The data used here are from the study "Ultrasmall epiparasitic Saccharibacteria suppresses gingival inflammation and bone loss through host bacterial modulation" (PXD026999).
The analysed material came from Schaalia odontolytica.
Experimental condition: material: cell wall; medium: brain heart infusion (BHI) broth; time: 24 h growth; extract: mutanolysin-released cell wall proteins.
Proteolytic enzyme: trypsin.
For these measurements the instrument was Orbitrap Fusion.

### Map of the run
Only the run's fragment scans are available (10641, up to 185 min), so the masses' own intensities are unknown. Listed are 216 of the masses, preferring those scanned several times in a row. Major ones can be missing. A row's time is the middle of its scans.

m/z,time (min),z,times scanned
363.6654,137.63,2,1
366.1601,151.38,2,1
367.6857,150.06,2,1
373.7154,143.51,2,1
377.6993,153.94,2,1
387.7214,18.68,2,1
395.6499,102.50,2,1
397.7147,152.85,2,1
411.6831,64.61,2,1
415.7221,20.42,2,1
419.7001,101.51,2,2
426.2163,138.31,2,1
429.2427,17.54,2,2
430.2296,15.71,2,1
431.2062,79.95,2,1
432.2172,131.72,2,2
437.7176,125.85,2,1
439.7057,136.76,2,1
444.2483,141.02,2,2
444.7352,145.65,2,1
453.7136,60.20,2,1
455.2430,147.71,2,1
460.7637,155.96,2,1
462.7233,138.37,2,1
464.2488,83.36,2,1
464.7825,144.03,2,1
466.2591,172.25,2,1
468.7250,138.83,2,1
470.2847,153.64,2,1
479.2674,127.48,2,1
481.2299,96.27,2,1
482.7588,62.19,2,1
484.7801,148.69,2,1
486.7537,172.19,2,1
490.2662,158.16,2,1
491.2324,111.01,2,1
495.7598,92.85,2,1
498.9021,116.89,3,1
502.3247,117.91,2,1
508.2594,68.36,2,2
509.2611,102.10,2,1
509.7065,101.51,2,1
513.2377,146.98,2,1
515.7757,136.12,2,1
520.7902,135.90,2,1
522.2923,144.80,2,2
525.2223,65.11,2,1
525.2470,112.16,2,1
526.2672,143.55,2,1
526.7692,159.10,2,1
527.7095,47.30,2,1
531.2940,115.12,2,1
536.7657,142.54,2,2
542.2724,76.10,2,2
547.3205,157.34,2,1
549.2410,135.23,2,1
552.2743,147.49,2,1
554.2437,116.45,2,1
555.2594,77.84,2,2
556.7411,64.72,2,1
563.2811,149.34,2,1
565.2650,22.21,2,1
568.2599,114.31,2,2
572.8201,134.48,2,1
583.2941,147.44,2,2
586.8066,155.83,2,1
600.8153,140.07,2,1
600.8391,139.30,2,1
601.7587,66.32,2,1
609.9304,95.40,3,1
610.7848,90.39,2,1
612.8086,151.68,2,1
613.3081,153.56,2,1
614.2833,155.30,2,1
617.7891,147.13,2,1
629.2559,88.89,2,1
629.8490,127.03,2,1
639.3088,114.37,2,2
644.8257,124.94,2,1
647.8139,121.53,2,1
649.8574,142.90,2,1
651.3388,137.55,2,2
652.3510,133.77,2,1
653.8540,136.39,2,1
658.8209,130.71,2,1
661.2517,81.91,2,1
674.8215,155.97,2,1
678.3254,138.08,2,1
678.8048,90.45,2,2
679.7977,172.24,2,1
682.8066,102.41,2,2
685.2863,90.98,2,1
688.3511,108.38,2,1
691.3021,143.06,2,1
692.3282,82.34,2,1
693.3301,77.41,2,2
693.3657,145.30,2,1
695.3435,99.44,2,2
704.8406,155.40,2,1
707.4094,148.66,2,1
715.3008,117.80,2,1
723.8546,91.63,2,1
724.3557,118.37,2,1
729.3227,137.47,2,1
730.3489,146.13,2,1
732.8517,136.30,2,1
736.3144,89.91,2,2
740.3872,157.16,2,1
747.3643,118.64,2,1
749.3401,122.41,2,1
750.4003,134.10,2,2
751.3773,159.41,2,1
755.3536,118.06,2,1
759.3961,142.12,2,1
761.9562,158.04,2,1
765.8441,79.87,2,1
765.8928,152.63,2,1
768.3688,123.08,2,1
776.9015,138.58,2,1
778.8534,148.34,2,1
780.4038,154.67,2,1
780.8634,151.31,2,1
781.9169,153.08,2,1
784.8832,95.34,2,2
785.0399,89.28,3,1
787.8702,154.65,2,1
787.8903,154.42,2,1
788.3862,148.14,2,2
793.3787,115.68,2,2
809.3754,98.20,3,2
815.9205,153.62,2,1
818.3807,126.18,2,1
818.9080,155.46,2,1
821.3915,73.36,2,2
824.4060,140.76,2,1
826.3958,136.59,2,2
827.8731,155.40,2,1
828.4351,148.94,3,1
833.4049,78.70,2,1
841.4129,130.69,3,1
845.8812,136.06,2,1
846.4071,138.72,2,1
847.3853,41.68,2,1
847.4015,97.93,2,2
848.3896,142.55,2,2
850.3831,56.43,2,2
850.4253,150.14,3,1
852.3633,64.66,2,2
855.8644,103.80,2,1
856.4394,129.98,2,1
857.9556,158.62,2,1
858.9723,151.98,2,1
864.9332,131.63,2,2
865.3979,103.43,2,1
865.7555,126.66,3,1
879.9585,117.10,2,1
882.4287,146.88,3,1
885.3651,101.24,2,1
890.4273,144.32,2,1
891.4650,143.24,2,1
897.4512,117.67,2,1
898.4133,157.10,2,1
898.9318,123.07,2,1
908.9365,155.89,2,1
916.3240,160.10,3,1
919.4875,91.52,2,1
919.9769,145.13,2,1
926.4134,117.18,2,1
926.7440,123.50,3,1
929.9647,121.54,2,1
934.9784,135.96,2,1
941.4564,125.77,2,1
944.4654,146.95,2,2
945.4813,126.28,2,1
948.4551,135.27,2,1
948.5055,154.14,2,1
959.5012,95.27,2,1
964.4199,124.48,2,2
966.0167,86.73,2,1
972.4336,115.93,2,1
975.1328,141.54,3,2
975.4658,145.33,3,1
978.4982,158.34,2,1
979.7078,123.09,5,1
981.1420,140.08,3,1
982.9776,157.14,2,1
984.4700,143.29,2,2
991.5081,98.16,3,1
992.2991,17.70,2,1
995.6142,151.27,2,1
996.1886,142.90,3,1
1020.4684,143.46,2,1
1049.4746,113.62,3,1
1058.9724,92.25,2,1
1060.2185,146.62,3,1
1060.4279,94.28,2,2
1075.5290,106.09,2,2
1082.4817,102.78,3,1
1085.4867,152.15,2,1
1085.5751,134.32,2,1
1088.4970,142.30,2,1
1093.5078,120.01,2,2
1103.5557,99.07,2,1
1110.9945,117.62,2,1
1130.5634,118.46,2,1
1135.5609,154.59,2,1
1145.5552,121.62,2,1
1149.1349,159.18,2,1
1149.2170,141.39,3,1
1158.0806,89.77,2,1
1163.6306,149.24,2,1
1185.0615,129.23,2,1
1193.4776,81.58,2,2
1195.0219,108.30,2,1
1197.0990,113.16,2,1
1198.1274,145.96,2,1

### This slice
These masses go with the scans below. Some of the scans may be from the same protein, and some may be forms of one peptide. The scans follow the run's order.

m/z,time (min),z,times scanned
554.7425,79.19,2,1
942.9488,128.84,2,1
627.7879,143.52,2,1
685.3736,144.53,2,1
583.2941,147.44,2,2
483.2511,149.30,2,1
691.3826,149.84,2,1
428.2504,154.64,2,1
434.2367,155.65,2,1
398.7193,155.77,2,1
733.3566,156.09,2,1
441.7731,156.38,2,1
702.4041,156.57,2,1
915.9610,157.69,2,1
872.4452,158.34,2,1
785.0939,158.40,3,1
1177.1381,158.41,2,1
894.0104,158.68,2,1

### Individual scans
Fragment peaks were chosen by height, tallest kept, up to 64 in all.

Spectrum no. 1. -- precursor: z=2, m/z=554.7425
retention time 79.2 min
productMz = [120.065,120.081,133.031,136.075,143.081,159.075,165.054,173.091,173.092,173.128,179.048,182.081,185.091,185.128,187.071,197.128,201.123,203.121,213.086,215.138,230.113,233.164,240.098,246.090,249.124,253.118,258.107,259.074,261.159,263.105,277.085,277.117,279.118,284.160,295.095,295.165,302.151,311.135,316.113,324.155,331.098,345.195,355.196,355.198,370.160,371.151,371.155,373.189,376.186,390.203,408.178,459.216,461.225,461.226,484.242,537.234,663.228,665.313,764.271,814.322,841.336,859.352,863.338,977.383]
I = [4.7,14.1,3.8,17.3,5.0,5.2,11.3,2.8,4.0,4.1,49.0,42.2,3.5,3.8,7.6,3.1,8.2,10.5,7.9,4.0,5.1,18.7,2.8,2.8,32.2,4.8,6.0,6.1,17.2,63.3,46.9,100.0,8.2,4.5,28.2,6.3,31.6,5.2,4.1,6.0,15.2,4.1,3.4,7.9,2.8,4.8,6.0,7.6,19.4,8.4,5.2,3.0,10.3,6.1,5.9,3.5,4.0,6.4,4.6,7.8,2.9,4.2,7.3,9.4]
Matched peaks: 182.081 -> y1 +Y; 295.165 -> y2 +L; 665.313 -> y6; 187.071 -> b2 +DA; 316.113 -> b3 +E; 814.322 -> b8; 159.075 -> a2; 136.075 -> immonium Y
Putative peptide: DAEQPSGELY (leaning)
From: FHA domain-containing protein (APY09_03985, A0A0V8RZK9), if the peptide is right

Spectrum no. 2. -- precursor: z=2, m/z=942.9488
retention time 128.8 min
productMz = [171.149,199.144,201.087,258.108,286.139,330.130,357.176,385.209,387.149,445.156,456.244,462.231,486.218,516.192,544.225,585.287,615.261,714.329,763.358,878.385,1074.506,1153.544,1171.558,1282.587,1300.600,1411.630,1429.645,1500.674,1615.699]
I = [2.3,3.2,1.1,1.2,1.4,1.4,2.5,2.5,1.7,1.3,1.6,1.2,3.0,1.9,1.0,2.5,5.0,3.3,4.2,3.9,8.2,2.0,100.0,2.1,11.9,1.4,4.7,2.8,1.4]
Matched peaks: 462.231 -> y4; 763.358 -> y7 +TAE; 878.385 -> y8 +D; 1074.506 -> y10 +PV; 1171.558 -> y11 +P; 1300.600 -> y12 +E; 1429.645 -> y13 +E; 1500.674 -> y14 +A; 1615.699 -> y15 +D; 199.144 -> b2 +VV; 385.209 -> b4 +AD; 456.244 -> b5 +A; 585.287 -> b6 +E; 714.329 -> b7 +E; 1153.544 -> y11-H2O; 1282.587 -> y12-H2O; 1411.630 -> y13-H2O; 171.149 -> a2; 201.087 -> int AE; 258.108 -> int ADA; 286.139 -> int VAD; 330.130 -> int AEE; 357.176 -> int VADA; 387.149 -> int ADAE; 445.156 -> int DAEE
Putative peptide: VVADAEEPPVDTAESAER (confident)
From: FHA domain-containing protein (APY09_03985, A0A0V8RZK9)

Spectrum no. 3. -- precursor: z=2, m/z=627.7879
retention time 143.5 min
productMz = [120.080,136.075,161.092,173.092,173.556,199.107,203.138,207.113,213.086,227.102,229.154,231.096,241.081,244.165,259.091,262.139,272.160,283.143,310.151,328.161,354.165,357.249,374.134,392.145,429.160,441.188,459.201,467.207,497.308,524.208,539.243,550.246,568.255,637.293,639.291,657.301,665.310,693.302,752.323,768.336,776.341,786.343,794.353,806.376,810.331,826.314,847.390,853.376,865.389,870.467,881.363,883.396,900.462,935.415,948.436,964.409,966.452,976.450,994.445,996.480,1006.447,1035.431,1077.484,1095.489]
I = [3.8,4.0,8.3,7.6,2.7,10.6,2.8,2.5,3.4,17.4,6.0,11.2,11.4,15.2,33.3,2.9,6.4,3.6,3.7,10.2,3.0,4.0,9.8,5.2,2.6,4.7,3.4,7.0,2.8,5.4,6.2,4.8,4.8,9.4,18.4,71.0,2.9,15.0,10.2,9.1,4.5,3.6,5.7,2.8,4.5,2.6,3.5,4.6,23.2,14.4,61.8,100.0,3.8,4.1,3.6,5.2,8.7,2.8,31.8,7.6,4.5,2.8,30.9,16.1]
Matched peaks: 328.161 -> y3 +HTA; 459.201 -> y4 +M; 657.301 -> y6 +PT; 786.343 -> y7 +E; 883.396 -> y8 +P; 996.480 -> y9 +L; 259.091 -> b2 +EE; 173.092 -> y2-H2O; 310.151 -> y3-H2O; 441.188 -> y4-H2O; 639.291 -> y6-H2O; 768.336 -> y7-H2O; 865.389 -> y8-H2O; 241.081 -> b2-H2O; 354.165 -> b3-H2O; 231.096 -> a2; 199.107 -> int PT; 227.102 -> int PE; 467.207 -> int PTMH; 568.255 -> int PTMHT; 693.302 -> int PEPTMH
Putative peptide: EELPEPTMHTA (confident)
From: FHA domain-containing protein (APY09_03985, A0A0V8RZK9)

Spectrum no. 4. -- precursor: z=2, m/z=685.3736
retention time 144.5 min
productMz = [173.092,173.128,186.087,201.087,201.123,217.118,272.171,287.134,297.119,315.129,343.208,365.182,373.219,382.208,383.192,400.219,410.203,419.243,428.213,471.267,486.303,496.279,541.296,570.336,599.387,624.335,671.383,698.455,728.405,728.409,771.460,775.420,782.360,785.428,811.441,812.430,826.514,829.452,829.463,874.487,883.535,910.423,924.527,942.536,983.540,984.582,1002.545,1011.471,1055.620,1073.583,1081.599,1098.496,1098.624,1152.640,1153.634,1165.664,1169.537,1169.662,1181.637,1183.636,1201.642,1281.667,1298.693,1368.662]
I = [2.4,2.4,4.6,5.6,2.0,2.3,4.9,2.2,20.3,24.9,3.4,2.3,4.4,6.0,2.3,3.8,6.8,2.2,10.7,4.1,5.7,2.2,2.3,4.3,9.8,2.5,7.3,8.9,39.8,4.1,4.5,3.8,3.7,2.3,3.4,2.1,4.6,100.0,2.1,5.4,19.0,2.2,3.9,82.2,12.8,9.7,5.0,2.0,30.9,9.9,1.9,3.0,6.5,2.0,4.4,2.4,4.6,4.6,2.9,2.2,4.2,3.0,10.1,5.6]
Matched peaks: 272.171 -> y2 +PR; 343.208 -> y3 +A; 471.267 -> y4 +Q; 570.336 -> y5 +V; 671.383 -> y6 +T; 728.405 -> y7 +G; 829.452 -> y8 +T; 942.536 -> y9 +I; 1055.620 -> y10 +I; 315.129 -> b3 +EGQ; 428.213 -> b4 +I; 541.296 -> b5 +I; 811.441 -> y8-H2O; 812.430 -> y8-NH3; 924.527 -> y9-H2O; 1165.664 -> y11-H2O; 297.119 -> b3-H2O; 410.203 -> b4-H2O; 624.335 -> b6-H2O; 287.134 -> a3; 400.219 -> a4; 173.128 -> int TV-CO; 186.087 -> int GQ; 201.123 -> int TV
Putative peptide: EGQIITGTVQAPR (fairly confident)

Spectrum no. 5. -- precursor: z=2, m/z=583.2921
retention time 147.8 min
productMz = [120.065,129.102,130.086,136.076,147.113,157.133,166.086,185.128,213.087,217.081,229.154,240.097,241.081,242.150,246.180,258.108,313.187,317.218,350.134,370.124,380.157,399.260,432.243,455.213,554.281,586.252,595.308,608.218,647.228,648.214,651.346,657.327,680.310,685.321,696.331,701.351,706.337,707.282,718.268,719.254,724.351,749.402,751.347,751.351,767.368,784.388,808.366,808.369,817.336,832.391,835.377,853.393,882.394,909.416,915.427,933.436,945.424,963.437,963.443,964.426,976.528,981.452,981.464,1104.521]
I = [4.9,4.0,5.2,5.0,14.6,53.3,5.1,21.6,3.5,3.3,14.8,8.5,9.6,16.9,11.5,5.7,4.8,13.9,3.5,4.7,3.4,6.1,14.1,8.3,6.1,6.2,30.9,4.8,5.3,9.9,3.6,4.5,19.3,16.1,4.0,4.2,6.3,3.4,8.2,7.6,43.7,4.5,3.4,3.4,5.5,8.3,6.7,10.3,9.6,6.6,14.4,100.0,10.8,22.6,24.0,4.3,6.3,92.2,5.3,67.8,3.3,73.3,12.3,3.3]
Matched peaks: 147.113 -> y1 +K; 246.180 -> y2 +V; 317.218 -> y3 +A; 432.243 -> y4 +D; 595.308 -> y5 +Y; 724.351 -> y6 +E; 853.393 -> y7 +E; 981.452 -> y8 +Q; 185.128 -> b2 +AL; 313.187 -> b3 +Q; 129.102 -> y1-H2O; 130.086 -> y1-NH3; 229.154 -> y2-NH3; 706.337 -> y6-H2O; 835.377 -> y7-H2O; 963.443 -> y8-H2O; 964.426 -> y8-NH3; 157.133 -> a2; 240.097 -> int QE-H2O; 242.150 -> int LQ; 258.108 -> int QE; 350.134 -> int YDA; 136.076 -> immonium Y
Putative peptide: ALQEEYDAVK (confident)
From: Malate dehydrogenase (mdh, A0A0V8RY54)

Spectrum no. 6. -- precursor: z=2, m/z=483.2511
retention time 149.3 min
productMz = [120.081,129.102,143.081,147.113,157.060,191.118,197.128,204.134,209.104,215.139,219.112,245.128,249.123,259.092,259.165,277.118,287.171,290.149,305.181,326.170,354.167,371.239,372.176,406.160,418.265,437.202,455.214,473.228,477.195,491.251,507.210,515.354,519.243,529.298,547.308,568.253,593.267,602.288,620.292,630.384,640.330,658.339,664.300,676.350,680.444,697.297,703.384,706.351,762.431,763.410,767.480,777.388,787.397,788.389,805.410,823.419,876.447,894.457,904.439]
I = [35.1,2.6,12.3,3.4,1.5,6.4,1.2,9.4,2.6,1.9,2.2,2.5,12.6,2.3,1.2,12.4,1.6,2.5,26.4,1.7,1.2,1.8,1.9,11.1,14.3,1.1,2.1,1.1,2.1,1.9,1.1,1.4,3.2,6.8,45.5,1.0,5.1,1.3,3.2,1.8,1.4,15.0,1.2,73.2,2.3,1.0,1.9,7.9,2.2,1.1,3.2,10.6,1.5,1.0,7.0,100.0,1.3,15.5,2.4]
Matched peaks: 147.113 -> y1 +K; 204.134 -> y2 +G; 305.181 -> y3 +T; 418.265 -> y4 +I; 547.308 -> y5 +E; 676.350 -> y6 +E; 823.419 -> y7 +F; 894.457 -> y8 +A; 143.081 -> b2 +AA; 290.149 -> b3 +F; 129.102 -> y1-H2O; 287.171 -> y3-H2O; 529.298 -> y5-H2O; 658.339 -> y6-H2O; 805.410 -> y7-H2O; 876.447 -> y8-H2O; 191.118 -> int AF-CO; 197.128 -> int IT-H2O; 215.139 -> int IT; 219.112 -> int AF; 249.123 -> int FE-CO; 259.092 -> int EE; 277.118 -> int FE; 354.167 -> int EEI-H2O; 372.176 -> int EEI; 406.160 -> int FEE; 473.228 -> int EEIT; 477.195 -> int AFEE; 519.243 -> int FEEI; 120.081 -> immonium F
Putative peptide: AAFEEITGK (confident)
From: Valine--tRNA ligase (valS, A0A2I1HZA3)

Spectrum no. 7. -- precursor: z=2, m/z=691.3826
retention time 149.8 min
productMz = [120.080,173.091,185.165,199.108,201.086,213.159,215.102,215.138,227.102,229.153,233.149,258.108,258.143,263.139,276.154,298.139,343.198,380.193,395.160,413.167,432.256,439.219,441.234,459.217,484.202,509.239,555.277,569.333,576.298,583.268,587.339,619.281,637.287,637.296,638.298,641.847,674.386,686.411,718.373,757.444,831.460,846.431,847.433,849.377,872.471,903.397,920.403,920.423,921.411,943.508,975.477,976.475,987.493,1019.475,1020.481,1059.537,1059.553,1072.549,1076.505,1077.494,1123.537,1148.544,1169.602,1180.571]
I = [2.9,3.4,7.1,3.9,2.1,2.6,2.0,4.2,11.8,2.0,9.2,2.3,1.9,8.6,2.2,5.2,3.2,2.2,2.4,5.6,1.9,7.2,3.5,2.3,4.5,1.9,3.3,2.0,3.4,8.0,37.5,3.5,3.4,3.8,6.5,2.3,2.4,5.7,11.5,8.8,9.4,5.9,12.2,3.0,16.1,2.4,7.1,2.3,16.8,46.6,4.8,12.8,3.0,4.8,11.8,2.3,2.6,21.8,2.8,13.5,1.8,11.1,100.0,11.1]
Matched peaks: 276.154 -> y2 +EK; 587.339 -> y5 +PTI; 686.411 -> y6 +V; 757.444 -> y7 +A; 872.471 -> y8 +D; 943.508 -> y9 +A; 1072.549 -> y10 +E; 1169.602 -> y11 +P; 641.847 -> y12++ +L; 213.159 -> b2 +VL; 258.143 -> y2-H2O; 569.333 -> y5-H2O; 576.298 -> y11-H2O++; 185.165 -> a2; 173.091 -> int EA-CO; 199.108 -> int PT; 201.086 -> int EA; 215.138 -> int TI; 227.102 -> int PE; 258.108 -> int ADA; 298.139 -> int PEA; 413.167 -> int PEAD; 441.234 -> int PTIE; 484.202 -> int PEADA; 583.268 -> int PEADAV
Putative peptide: VLPEADAVPTIEK (confident)
From: Histidine--tRNA ligase (APY09_08205, A0A0V8RR23)

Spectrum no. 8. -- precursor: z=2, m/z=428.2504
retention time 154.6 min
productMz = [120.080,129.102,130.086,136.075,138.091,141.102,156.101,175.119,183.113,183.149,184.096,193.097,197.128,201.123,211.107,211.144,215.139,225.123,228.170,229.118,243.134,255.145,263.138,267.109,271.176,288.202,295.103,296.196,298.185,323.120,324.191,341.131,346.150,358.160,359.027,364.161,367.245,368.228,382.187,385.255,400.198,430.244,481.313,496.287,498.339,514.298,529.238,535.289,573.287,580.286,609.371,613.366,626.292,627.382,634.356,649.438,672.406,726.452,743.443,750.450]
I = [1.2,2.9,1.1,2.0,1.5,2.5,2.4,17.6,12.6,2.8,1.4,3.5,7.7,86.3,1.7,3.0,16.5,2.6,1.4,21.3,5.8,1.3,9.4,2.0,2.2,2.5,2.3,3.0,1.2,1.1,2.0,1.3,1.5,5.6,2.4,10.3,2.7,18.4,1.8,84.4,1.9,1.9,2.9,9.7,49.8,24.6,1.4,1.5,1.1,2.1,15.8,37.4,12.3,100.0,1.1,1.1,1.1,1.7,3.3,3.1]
Matched peaks: 175.119 -> y1 +R; 288.202 -> y2 +L; 385.255 -> y3 +P; 498.339 -> y4 +L; 627.382 -> y5 +E; 229.118 -> b2 +DL; 358.160 -> b3 +E; 271.176 -> y2-NH3; 367.245 -> y3-H2O; 368.228 -> y3-NH3; 481.313 -> y4-NH3; 609.371 -> y5-H2O; 211.107 -> b2-H2O; 201.123 -> a2; 183.149 -> int LP-CO; 211.144 -> int LP; 215.139 -> int LE-CO; 225.123 -> int LE-H2O; 243.134 -> int LE
Putative peptide: DLELPLR (fairly confident)
From: Valine--tRNA ligase (valS, A0A2I1HZA3)

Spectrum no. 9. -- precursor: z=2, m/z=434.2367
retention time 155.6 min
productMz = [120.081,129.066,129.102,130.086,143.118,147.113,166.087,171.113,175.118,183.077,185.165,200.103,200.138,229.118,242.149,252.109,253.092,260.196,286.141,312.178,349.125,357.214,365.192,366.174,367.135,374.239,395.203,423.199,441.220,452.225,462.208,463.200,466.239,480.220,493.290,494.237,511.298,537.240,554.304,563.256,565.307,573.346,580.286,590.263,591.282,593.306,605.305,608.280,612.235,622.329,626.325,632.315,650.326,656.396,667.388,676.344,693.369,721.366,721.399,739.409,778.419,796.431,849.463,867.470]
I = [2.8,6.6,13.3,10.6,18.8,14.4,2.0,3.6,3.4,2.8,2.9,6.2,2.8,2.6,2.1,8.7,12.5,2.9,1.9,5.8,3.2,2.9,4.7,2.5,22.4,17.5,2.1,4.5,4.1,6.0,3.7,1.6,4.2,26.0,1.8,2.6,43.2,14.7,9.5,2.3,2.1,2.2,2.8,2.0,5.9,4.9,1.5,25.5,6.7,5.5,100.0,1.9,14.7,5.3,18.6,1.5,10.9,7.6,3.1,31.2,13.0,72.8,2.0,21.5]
Matched peaks: 147.113 -> y1 +K; 260.196 -> y2 +I; 374.239 -> y3 +N; 511.298 -> y4 +H; 626.325 -> y5 +D; 739.409 -> y6 +I; 796.431 -> y7 +G; 129.066 -> b2 +AG; 242.149 -> b3 +I; 494.237 -> b5 +DH; 608.280 -> b6 +N; 721.366 -> b7 +I; 129.102 -> y1-H2O; 130.086 -> y1-NH3; 357.214 -> y3-NH3; 493.290 -> y4-H2O; 721.399 -> y6-H2O; 778.419 -> y7-H2O; 590.263 -> b6-H2O; 466.239 -> a5; 580.286 -> a6; 693.369 -> a7; 867.470 -> prec; 143.118 -> int GI-CO; 171.113 -> int GI; 229.118 -> int ID; 252.109 -> int HN; 253.092 -> int DH; 286.141 -> int GID; 365.192 -> int HNI; 366.174 -> int IDH; 367.135 -> int DHN; 423.199 -> int GIDH; 480.220 -> int IDHN
Putative peptide: AGIDHNIK (confident)
From: Malate dehydrogenase (mdh, A0A0V8RY54)

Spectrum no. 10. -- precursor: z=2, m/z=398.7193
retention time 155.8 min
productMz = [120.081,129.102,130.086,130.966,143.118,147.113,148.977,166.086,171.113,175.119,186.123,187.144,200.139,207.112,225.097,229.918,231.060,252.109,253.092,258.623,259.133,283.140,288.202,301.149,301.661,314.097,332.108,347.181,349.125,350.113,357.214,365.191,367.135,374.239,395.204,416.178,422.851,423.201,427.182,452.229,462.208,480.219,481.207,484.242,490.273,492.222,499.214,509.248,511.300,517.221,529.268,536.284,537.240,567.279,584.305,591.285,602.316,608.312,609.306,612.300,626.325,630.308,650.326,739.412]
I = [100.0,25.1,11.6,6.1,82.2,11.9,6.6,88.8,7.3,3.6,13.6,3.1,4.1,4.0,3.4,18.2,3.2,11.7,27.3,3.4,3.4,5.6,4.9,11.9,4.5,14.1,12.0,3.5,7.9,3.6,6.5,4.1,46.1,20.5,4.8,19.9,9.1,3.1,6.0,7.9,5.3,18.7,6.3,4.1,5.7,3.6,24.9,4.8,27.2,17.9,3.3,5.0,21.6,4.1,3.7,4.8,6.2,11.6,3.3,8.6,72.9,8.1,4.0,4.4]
Compared with scan 9, the neutral mass is about 71.03 Da lighter. Recurring here: that scan's y1, y3, y4, y5 and y6. Moved by the same mass: scan 9's b3 to 171.113 (b2 here), b5 to 423.201 (b4 here), b6 to 537.240 (b5 here), b7 to 650.326 (b6 here).
Matched peaks: 147.113 -> y1 +K; 374.239 -> y3 +NI; 511.300 -> y4 +H; 626.325 -> y5 +D; 739.412 -> y6 +I; 171.113 -> b2 +GI; 423.201 -> b4 +DH; 537.240 -> b5 +N; 650.326 -> b6 +I; 129.102 -> y1-H2O; 130.086 -> y1-NH3; 357.214 -> y3-NH3; 608.312 -> y5-H2O; 143.118 -> a2; 395.204 -> a4; 509.248 -> a5; 365.191 -> int HNI; 367.135 -> int DHN; 480.219 -> int IDHN
Putative peptide: GIDHNIK (confident)
From: Malate dehydrogenase (mdh, A0A0V8RY54)

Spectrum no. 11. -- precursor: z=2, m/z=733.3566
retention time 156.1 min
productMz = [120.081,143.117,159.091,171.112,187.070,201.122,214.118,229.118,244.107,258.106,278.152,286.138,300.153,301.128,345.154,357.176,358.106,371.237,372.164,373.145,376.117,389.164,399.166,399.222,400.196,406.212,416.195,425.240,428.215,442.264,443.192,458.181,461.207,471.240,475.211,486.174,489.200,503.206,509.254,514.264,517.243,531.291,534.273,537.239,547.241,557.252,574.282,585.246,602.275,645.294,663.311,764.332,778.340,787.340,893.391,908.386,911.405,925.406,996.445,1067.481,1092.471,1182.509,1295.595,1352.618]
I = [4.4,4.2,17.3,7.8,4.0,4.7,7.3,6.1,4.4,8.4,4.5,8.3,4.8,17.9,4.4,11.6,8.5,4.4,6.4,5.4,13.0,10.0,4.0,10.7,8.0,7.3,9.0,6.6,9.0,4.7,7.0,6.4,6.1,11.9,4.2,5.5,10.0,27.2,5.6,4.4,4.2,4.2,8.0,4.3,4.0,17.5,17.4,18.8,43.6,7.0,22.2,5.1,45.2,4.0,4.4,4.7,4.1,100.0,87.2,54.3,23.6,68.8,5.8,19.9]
Matched peaks: 278.152 -> y2 +MK; 406.212 -> y3 +Q; 534.273 -> y4 +Q; 663.311 -> y5 +E; 778.340 -> y6 +D; 925.406 -> y7 +F; 996.445 -> y8 +A; 1067.481 -> y9 +A; 1182.509 -> y10 +D; 1295.595 -> y11 +L; 1352.618 -> y12 +G; 171.112 -> b2 +LG; 399.222 -> b4 +LD; 517.243 -> y4-NH3; 908.386 -> y7-NH3; 143.117 -> a2; 187.070 -> int DA; 201.122 -> int LD-CO; 229.118 -> int LD; 258.106 -> int EQ; 286.138 -> int GLD; 300.153 -> int LDA; 357.176 -> int GLDA; 120.081 -> immonium F
Putative peptide: LGLDAAFDEQQMK (confident)
From: Valine--tRNA ligase (valS, A0A2I1HZA3)

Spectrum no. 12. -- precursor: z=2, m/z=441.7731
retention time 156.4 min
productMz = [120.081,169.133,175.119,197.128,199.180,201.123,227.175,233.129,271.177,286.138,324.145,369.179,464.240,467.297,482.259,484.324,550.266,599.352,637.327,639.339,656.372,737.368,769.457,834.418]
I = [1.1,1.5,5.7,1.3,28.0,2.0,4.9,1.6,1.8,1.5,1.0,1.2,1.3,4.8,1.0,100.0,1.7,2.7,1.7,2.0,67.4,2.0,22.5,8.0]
Matched peaks: 175.119 -> y1 +R; 484.324 -> y4 +PVL; 599.352 -> y5 +D; 656.372 -> y6 +G; 769.457 -> y7 +I; 227.175 -> b2 +II; 271.177 -> y2-NH3; 467.297 -> y4-NH3; 199.180 -> a2; 169.133 -> int PV-CO; 197.128 -> int PV; 286.138 -> int IGD; 369.179 -> int GDPV
Putative peptide: IIGDPVLR (confident)
From: Peptide deformylase (def_2, A0A2X0TYM3)

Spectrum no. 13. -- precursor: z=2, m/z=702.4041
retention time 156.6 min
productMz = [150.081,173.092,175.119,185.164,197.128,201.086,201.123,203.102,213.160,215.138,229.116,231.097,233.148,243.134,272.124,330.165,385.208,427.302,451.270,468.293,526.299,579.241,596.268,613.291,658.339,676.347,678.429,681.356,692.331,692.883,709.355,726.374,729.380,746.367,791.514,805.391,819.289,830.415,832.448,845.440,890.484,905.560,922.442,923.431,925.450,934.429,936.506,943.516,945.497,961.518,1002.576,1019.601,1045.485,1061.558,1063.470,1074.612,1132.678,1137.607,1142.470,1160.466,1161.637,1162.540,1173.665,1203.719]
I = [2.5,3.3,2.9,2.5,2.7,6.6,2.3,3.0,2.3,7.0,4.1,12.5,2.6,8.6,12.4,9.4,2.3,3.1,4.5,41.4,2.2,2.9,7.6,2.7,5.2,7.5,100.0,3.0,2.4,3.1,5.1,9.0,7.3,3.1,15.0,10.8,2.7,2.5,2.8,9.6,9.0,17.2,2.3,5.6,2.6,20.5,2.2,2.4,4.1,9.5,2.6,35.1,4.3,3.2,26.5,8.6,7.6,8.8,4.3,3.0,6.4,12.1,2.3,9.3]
Matched peaks: 175.119 -> y1 +R; 468.293 -> y4 +PPV; 678.429 -> y6 +PI; 791.514 -> y7 +L; 905.560 -> y8 +N; 1019.601 -> y9 +N; 1132.678 -> y10 +L; 1203.719 -> y11 +A; 201.086 -> b2 +AE; 272.124 -> b3 +A; 385.208 -> b4 +L; 613.291 -> b6 +NN; 726.374 -> b7 +L; 936.506 -> b9 +PI; 451.270 -> y4-NH3; 1002.576 -> y9-NH3; 596.268 -> b6-NH3; 709.355 -> b7-NH3; 173.092 -> a2; 197.128 -> int PV
Putative peptide: AEALNNLPIPPVR (confident)
From: Histidine--tRNA ligase (APY09_08205, A0A0V8RR23)

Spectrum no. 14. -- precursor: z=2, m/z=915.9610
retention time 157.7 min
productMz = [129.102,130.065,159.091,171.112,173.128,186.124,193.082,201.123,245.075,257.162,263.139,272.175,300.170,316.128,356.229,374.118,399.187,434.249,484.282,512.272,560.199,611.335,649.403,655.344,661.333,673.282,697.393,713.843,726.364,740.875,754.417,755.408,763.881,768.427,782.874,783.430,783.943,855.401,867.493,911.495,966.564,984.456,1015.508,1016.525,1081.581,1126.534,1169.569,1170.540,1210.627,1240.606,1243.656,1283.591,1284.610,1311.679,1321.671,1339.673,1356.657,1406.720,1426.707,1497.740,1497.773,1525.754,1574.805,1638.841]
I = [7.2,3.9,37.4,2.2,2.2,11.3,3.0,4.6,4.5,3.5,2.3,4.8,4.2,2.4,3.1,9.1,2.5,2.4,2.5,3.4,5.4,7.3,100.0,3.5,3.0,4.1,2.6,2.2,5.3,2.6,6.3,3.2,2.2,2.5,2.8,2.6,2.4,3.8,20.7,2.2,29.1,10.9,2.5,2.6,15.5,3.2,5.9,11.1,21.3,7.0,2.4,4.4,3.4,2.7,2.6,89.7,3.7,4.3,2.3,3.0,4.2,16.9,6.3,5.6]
Matched peaks: 193.082 -> y2 +SS; 171.112 -> b2 +VA; 356.229 -> b4 +GK; 754.417 -> b8; 867.493 -> b9 +L; 434.249 -> b9++; 966.564 -> b10 +V; 1081.581 -> b11 +D; 1210.627 -> b12 +E; 1339.673 -> b13 +E; 1525.754 -> b14 +W; 1638.841 -> b15 +L; 1321.671 -> b13-H2O; 661.333 -> b13-H2O++; 1311.679 -> a13; 173.128 -> int LS-CO; 186.124 -> int GK; 201.123 -> int LS; 245.075 -> int DE; 257.162 -> int AGK; 272.175 -> int WL-CO; 300.170 -> int WL; 316.128 -> int EW; 374.118 -> int DEE; 399.187 -> int PATE; 512.272 -> int PATEL; 560.199 -> int DEEW; 159.091 -> immonium W
Putative peptide: VAGKPATELVDEEWLSS (confident)
From: Malate dehydrogenase (mdh, A0A0V8RY54)

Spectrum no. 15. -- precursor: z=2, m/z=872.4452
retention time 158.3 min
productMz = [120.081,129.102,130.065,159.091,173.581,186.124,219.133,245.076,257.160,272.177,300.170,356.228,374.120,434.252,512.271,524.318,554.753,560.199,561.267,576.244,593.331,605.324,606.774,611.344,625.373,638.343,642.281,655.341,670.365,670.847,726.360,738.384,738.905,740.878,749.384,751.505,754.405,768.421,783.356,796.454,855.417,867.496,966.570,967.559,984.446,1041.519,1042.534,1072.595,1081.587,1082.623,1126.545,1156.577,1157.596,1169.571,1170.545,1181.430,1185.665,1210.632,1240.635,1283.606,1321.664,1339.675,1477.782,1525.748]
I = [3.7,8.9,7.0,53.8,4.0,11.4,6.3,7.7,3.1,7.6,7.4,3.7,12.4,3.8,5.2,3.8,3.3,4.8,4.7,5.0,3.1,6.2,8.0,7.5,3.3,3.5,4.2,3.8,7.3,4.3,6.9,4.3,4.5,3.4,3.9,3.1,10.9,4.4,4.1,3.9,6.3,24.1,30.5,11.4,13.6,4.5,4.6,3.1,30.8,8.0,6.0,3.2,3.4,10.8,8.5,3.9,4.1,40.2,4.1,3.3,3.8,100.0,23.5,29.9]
Against scan 14, this peptide measures about 87.03 Da lighter. The peaks in common include that scan's b8, b9, b9++, b10, b11, b12, b13 and b14.
Matched peaks: 219.133 -> y2 +LS; 356.228 -> b4; 524.318 -> b6 +PA; 625.373 -> b7 +T; 754.405 -> b8 +E; 867.496 -> b9 +L; 434.252 -> b9++; 966.570 -> b10 +V; 1081.587 -> b11 +D; 1210.632 -> b12 +E; 1339.675 -> b13 +E; 1525.748 -> b14 +W; 1321.664 -> b13-H2O; 186.124 -> int GK; 245.076 -> int DE; 257.160 -> int AGK; 272.177 -> int WL-CO; 300.170 -> int WL; 374.120 -> int DEE; 512.271 -> int PATEL; 560.199 -> int DEEW; 159.091 -> immonium W
Putative peptide: VAGKPATELVDEEWLS (confident)
From: Malate dehydrogenase (mdh, A0A0V8RY54)

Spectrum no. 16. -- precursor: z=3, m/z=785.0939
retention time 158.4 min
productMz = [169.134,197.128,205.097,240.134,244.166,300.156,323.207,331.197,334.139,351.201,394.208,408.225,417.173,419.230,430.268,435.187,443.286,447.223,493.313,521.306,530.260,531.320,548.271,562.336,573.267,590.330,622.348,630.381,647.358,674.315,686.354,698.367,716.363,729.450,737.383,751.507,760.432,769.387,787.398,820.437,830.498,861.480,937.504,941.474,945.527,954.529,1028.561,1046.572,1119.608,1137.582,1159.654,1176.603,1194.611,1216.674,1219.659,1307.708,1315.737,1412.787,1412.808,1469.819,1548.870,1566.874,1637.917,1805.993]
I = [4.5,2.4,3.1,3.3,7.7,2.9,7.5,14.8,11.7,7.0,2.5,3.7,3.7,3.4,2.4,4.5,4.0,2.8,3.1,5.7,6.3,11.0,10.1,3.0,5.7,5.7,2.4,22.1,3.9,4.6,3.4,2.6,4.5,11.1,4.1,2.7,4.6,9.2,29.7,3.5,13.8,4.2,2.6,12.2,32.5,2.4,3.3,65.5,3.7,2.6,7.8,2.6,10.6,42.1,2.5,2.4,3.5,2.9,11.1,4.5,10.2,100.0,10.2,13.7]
Matched peaks: 244.166 -> y2 +PK; 331.197 -> y3 +S; 430.268 -> y4 +V; 531.320 -> y5 +T; 630.381 -> y6 +V; 729.450 -> y7 +V; 830.498 -> y8 +T; 945.527 -> y9 +D; 1046.572 -> y10 +T; 1159.654 -> y11 +I; 1216.674 -> y12 +G; 1315.737 -> y13 +V; 1412.808 -> y14 +P; 1469.819 -> y15 +G; 1566.874 -> y16 +P; 1637.917 -> y17 +A; 1805.993 -> y19 +PA; 205.097 -> b2 +FG; 334.139 -> b3 +E; 447.223 -> b4 +I; 548.271 -> b5 +T; 716.363 -> b7 +PA; 787.398 -> b8 +A; 941.474 -> b10 +PG; 1137.582 -> b12 +PV; 1194.611 -> b13 +G; 1307.708 -> b14 +I; 1028.561 -> y10-H2O; 1548.870 -> y16-H2O; 530.260 -> b5-H2O; 769.387 -> b8-H2O; 1176.603 -> b13-H2O; 419.230 -> a4; 169.134 -> int PV-CO; 197.128 -> int PV; 240.134 -> int PAA; 300.156 -> int GEI; 351.201 -> int PGPV; 394.208 -> int PAAPG; 408.225 -> int PGPVG; 521.306 -> int PGPVGI
Putative peptide: FGEITPAAPGPVGITDTVVTVSPK (confident)
From: PTS mannose transporter subunit IIABC (APY09_06090, A0A0V8RSK9)

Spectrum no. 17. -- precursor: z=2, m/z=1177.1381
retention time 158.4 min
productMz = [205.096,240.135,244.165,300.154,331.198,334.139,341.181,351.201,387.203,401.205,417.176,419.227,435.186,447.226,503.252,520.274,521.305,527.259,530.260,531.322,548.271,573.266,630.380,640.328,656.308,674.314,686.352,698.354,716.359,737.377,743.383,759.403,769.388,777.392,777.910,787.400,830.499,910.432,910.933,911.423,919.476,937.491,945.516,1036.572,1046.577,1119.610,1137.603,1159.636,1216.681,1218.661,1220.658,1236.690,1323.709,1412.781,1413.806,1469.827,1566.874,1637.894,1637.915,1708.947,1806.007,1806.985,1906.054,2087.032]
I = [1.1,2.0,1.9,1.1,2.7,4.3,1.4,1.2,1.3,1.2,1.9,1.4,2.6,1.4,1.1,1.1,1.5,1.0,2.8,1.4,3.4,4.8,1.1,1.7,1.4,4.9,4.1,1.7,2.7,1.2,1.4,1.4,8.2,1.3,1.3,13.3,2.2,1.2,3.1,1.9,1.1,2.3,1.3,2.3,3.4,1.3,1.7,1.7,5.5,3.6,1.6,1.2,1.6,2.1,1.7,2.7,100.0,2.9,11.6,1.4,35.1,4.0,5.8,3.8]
The same neutral mass as scan 16, at another charge and at about the same time. The peaks in common include scan 16's y10, y11, y12, y14, y15, y16, y17 and y19.
Matched peaks: 244.165 -> y2 +PK; 331.198 -> y3 +S; 531.322 -> y5 +TV; 630.380 -> y6 +V; 830.499 -> y8 +TV; 945.516 -> y9 +D; 1046.577 -> y10 +T; 1159.636 -> y11 +I; 1216.681 -> y12 +G; 1412.781 -> y14 +PV; 1469.827 -> y15 +G; 1566.874 -> y16 +P; 1637.915 -> y17 +A; 1708.947 -> y18 +A; 1806.007 -> y19 +P; 205.096 -> b2 +FG; 334.139 -> b3 +E; 447.226 -> b4 +I; 548.271 -> b5 +T; 716.359 -> b7 +PA; 787.400 -> b8 +A; 1137.603 -> b12; 530.260 -> b5-H2O; 698.354 -> b7-H2O; 769.388 -> b8-H2O; 419.227 -> a4; 520.274 -> a5; 759.403 -> a8; 240.135 -> int PAA; 300.154 -> int GEI; 341.181 -> int TPAA; 351.201 -> int PGPV; 401.205 -> int GEIT; 521.305 -> int PGPVGI
Putative peptide: FGEITPAAPGPVGITDTVVTVSPK (confident)
From: PTS mannose transporter subunit IIABC (APY09_06090, A0A0V8RSK9)

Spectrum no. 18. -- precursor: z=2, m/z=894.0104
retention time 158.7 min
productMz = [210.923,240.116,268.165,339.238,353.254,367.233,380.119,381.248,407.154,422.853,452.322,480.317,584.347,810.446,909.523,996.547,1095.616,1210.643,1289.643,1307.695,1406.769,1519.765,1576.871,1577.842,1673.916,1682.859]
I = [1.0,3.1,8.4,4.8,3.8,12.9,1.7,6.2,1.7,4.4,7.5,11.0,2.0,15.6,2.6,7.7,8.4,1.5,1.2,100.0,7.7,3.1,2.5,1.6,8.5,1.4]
Matched peaks: 584.347 -> y6; 810.446 -> y8 +PE; 909.523 -> y9 +V; 996.547 -> y10 +S; 1095.616 -> y11 +V; 1210.643 -> y12 +D; 1307.695 -> y13 +P; 1406.769 -> y14 +V; 1576.871 -> y16 +GL; 1673.916 -> y17 +P; 268.165 -> b3 +IPG; 381.248 -> b4 +L; 480.317 -> b5 +V; 353.254 -> a4; 452.322 -> a5; 367.233 -> int PGLV
Putative peptide: IPGLVPDVSVPEGAPIAR (confident)
From: Amine oxidase domain-containing protein (CYJ22_08640, A0A2I1HYH1)

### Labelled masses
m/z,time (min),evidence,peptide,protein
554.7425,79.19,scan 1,DAEQPSGELY (uncertain),"FHA domain-containing protein (A0A0V8RZK9), if the peptide is right"
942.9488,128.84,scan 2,VVADAEEPPVDTAESAER,FHA domain-containing protein (A0A0V8RZK9)
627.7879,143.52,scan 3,EELPEPTMHTA,FHA domain-containing protein (A0A0V8RZK9)
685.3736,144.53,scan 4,EGQIITGTVQAPR,-
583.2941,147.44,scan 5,ALQEEYDAVK,mdh
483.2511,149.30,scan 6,AAFEEITGK,valS
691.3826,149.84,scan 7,VLPEADAVPTIEK,Histidine--tRNA ligase (A0A0V8RR23)
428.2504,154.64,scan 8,DLELPLR,valS
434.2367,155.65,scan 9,AGIDHNIK,mdh
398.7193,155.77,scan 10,GIDHNIK,mdh
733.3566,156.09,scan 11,LGLDAAFDEQQMK,valS
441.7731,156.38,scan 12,IIGDPVLR,Peptide deformylase (A0A2X0TYM3)
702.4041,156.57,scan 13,AEALNNLPIPPVR,Histidine--tRNA ligase (A0A0V8RR23)
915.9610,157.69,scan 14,VAGKPATELVDEEWLSS,mdh
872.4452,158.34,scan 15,VAGKPATELVDEEWLS,mdh
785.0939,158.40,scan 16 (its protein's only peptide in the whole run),FGEITPAAPGPVGITDTVVTVSPK,PTS mannose transporter subunit IIABC (A0A0V8RSK9) (rests on one peptide)
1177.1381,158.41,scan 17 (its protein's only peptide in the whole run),FGEITPAAPGPVGITDTVVTVSPK,PTS mannose transporter subunit IIABC (A0A0V8RSK9) (rests on one peptide)
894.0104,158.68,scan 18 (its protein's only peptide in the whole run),IPGLVPDVSVPEGAPIAR,Amine oxidase domain-containing protein (A0A2I1HYH1) (rests on one peptide)

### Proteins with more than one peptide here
- Scans 2 and 3: 2 peptides of FHA domain-containing protein (APY09_03985, A0A0V8RZK9). These scans cover residues 174-184 and 246-263 of its 437 residues. Scan 1 may belong here too.
- Scans 5, 9, 10, 14 and 15: 5 peptides of Malate dehydrogenase (mdh, A0A0V8RY54). These scans cover residues 200-216 and 306-323 of its 329 residues.
- Scans 6, 8 and 11: 3 peptides of Valine--tRNA ligase (valS, A0A2I1HZA3). These scans cover residues 336-342, 366-374 and 647-659 of its 903 residues.
- Scans 7 and 13: 2 peptides of Histidine--tRNA ligase (APY09_08205, A0A0V8RR23). These scans cover residues 157-169 and 435-447 of its 450 residues.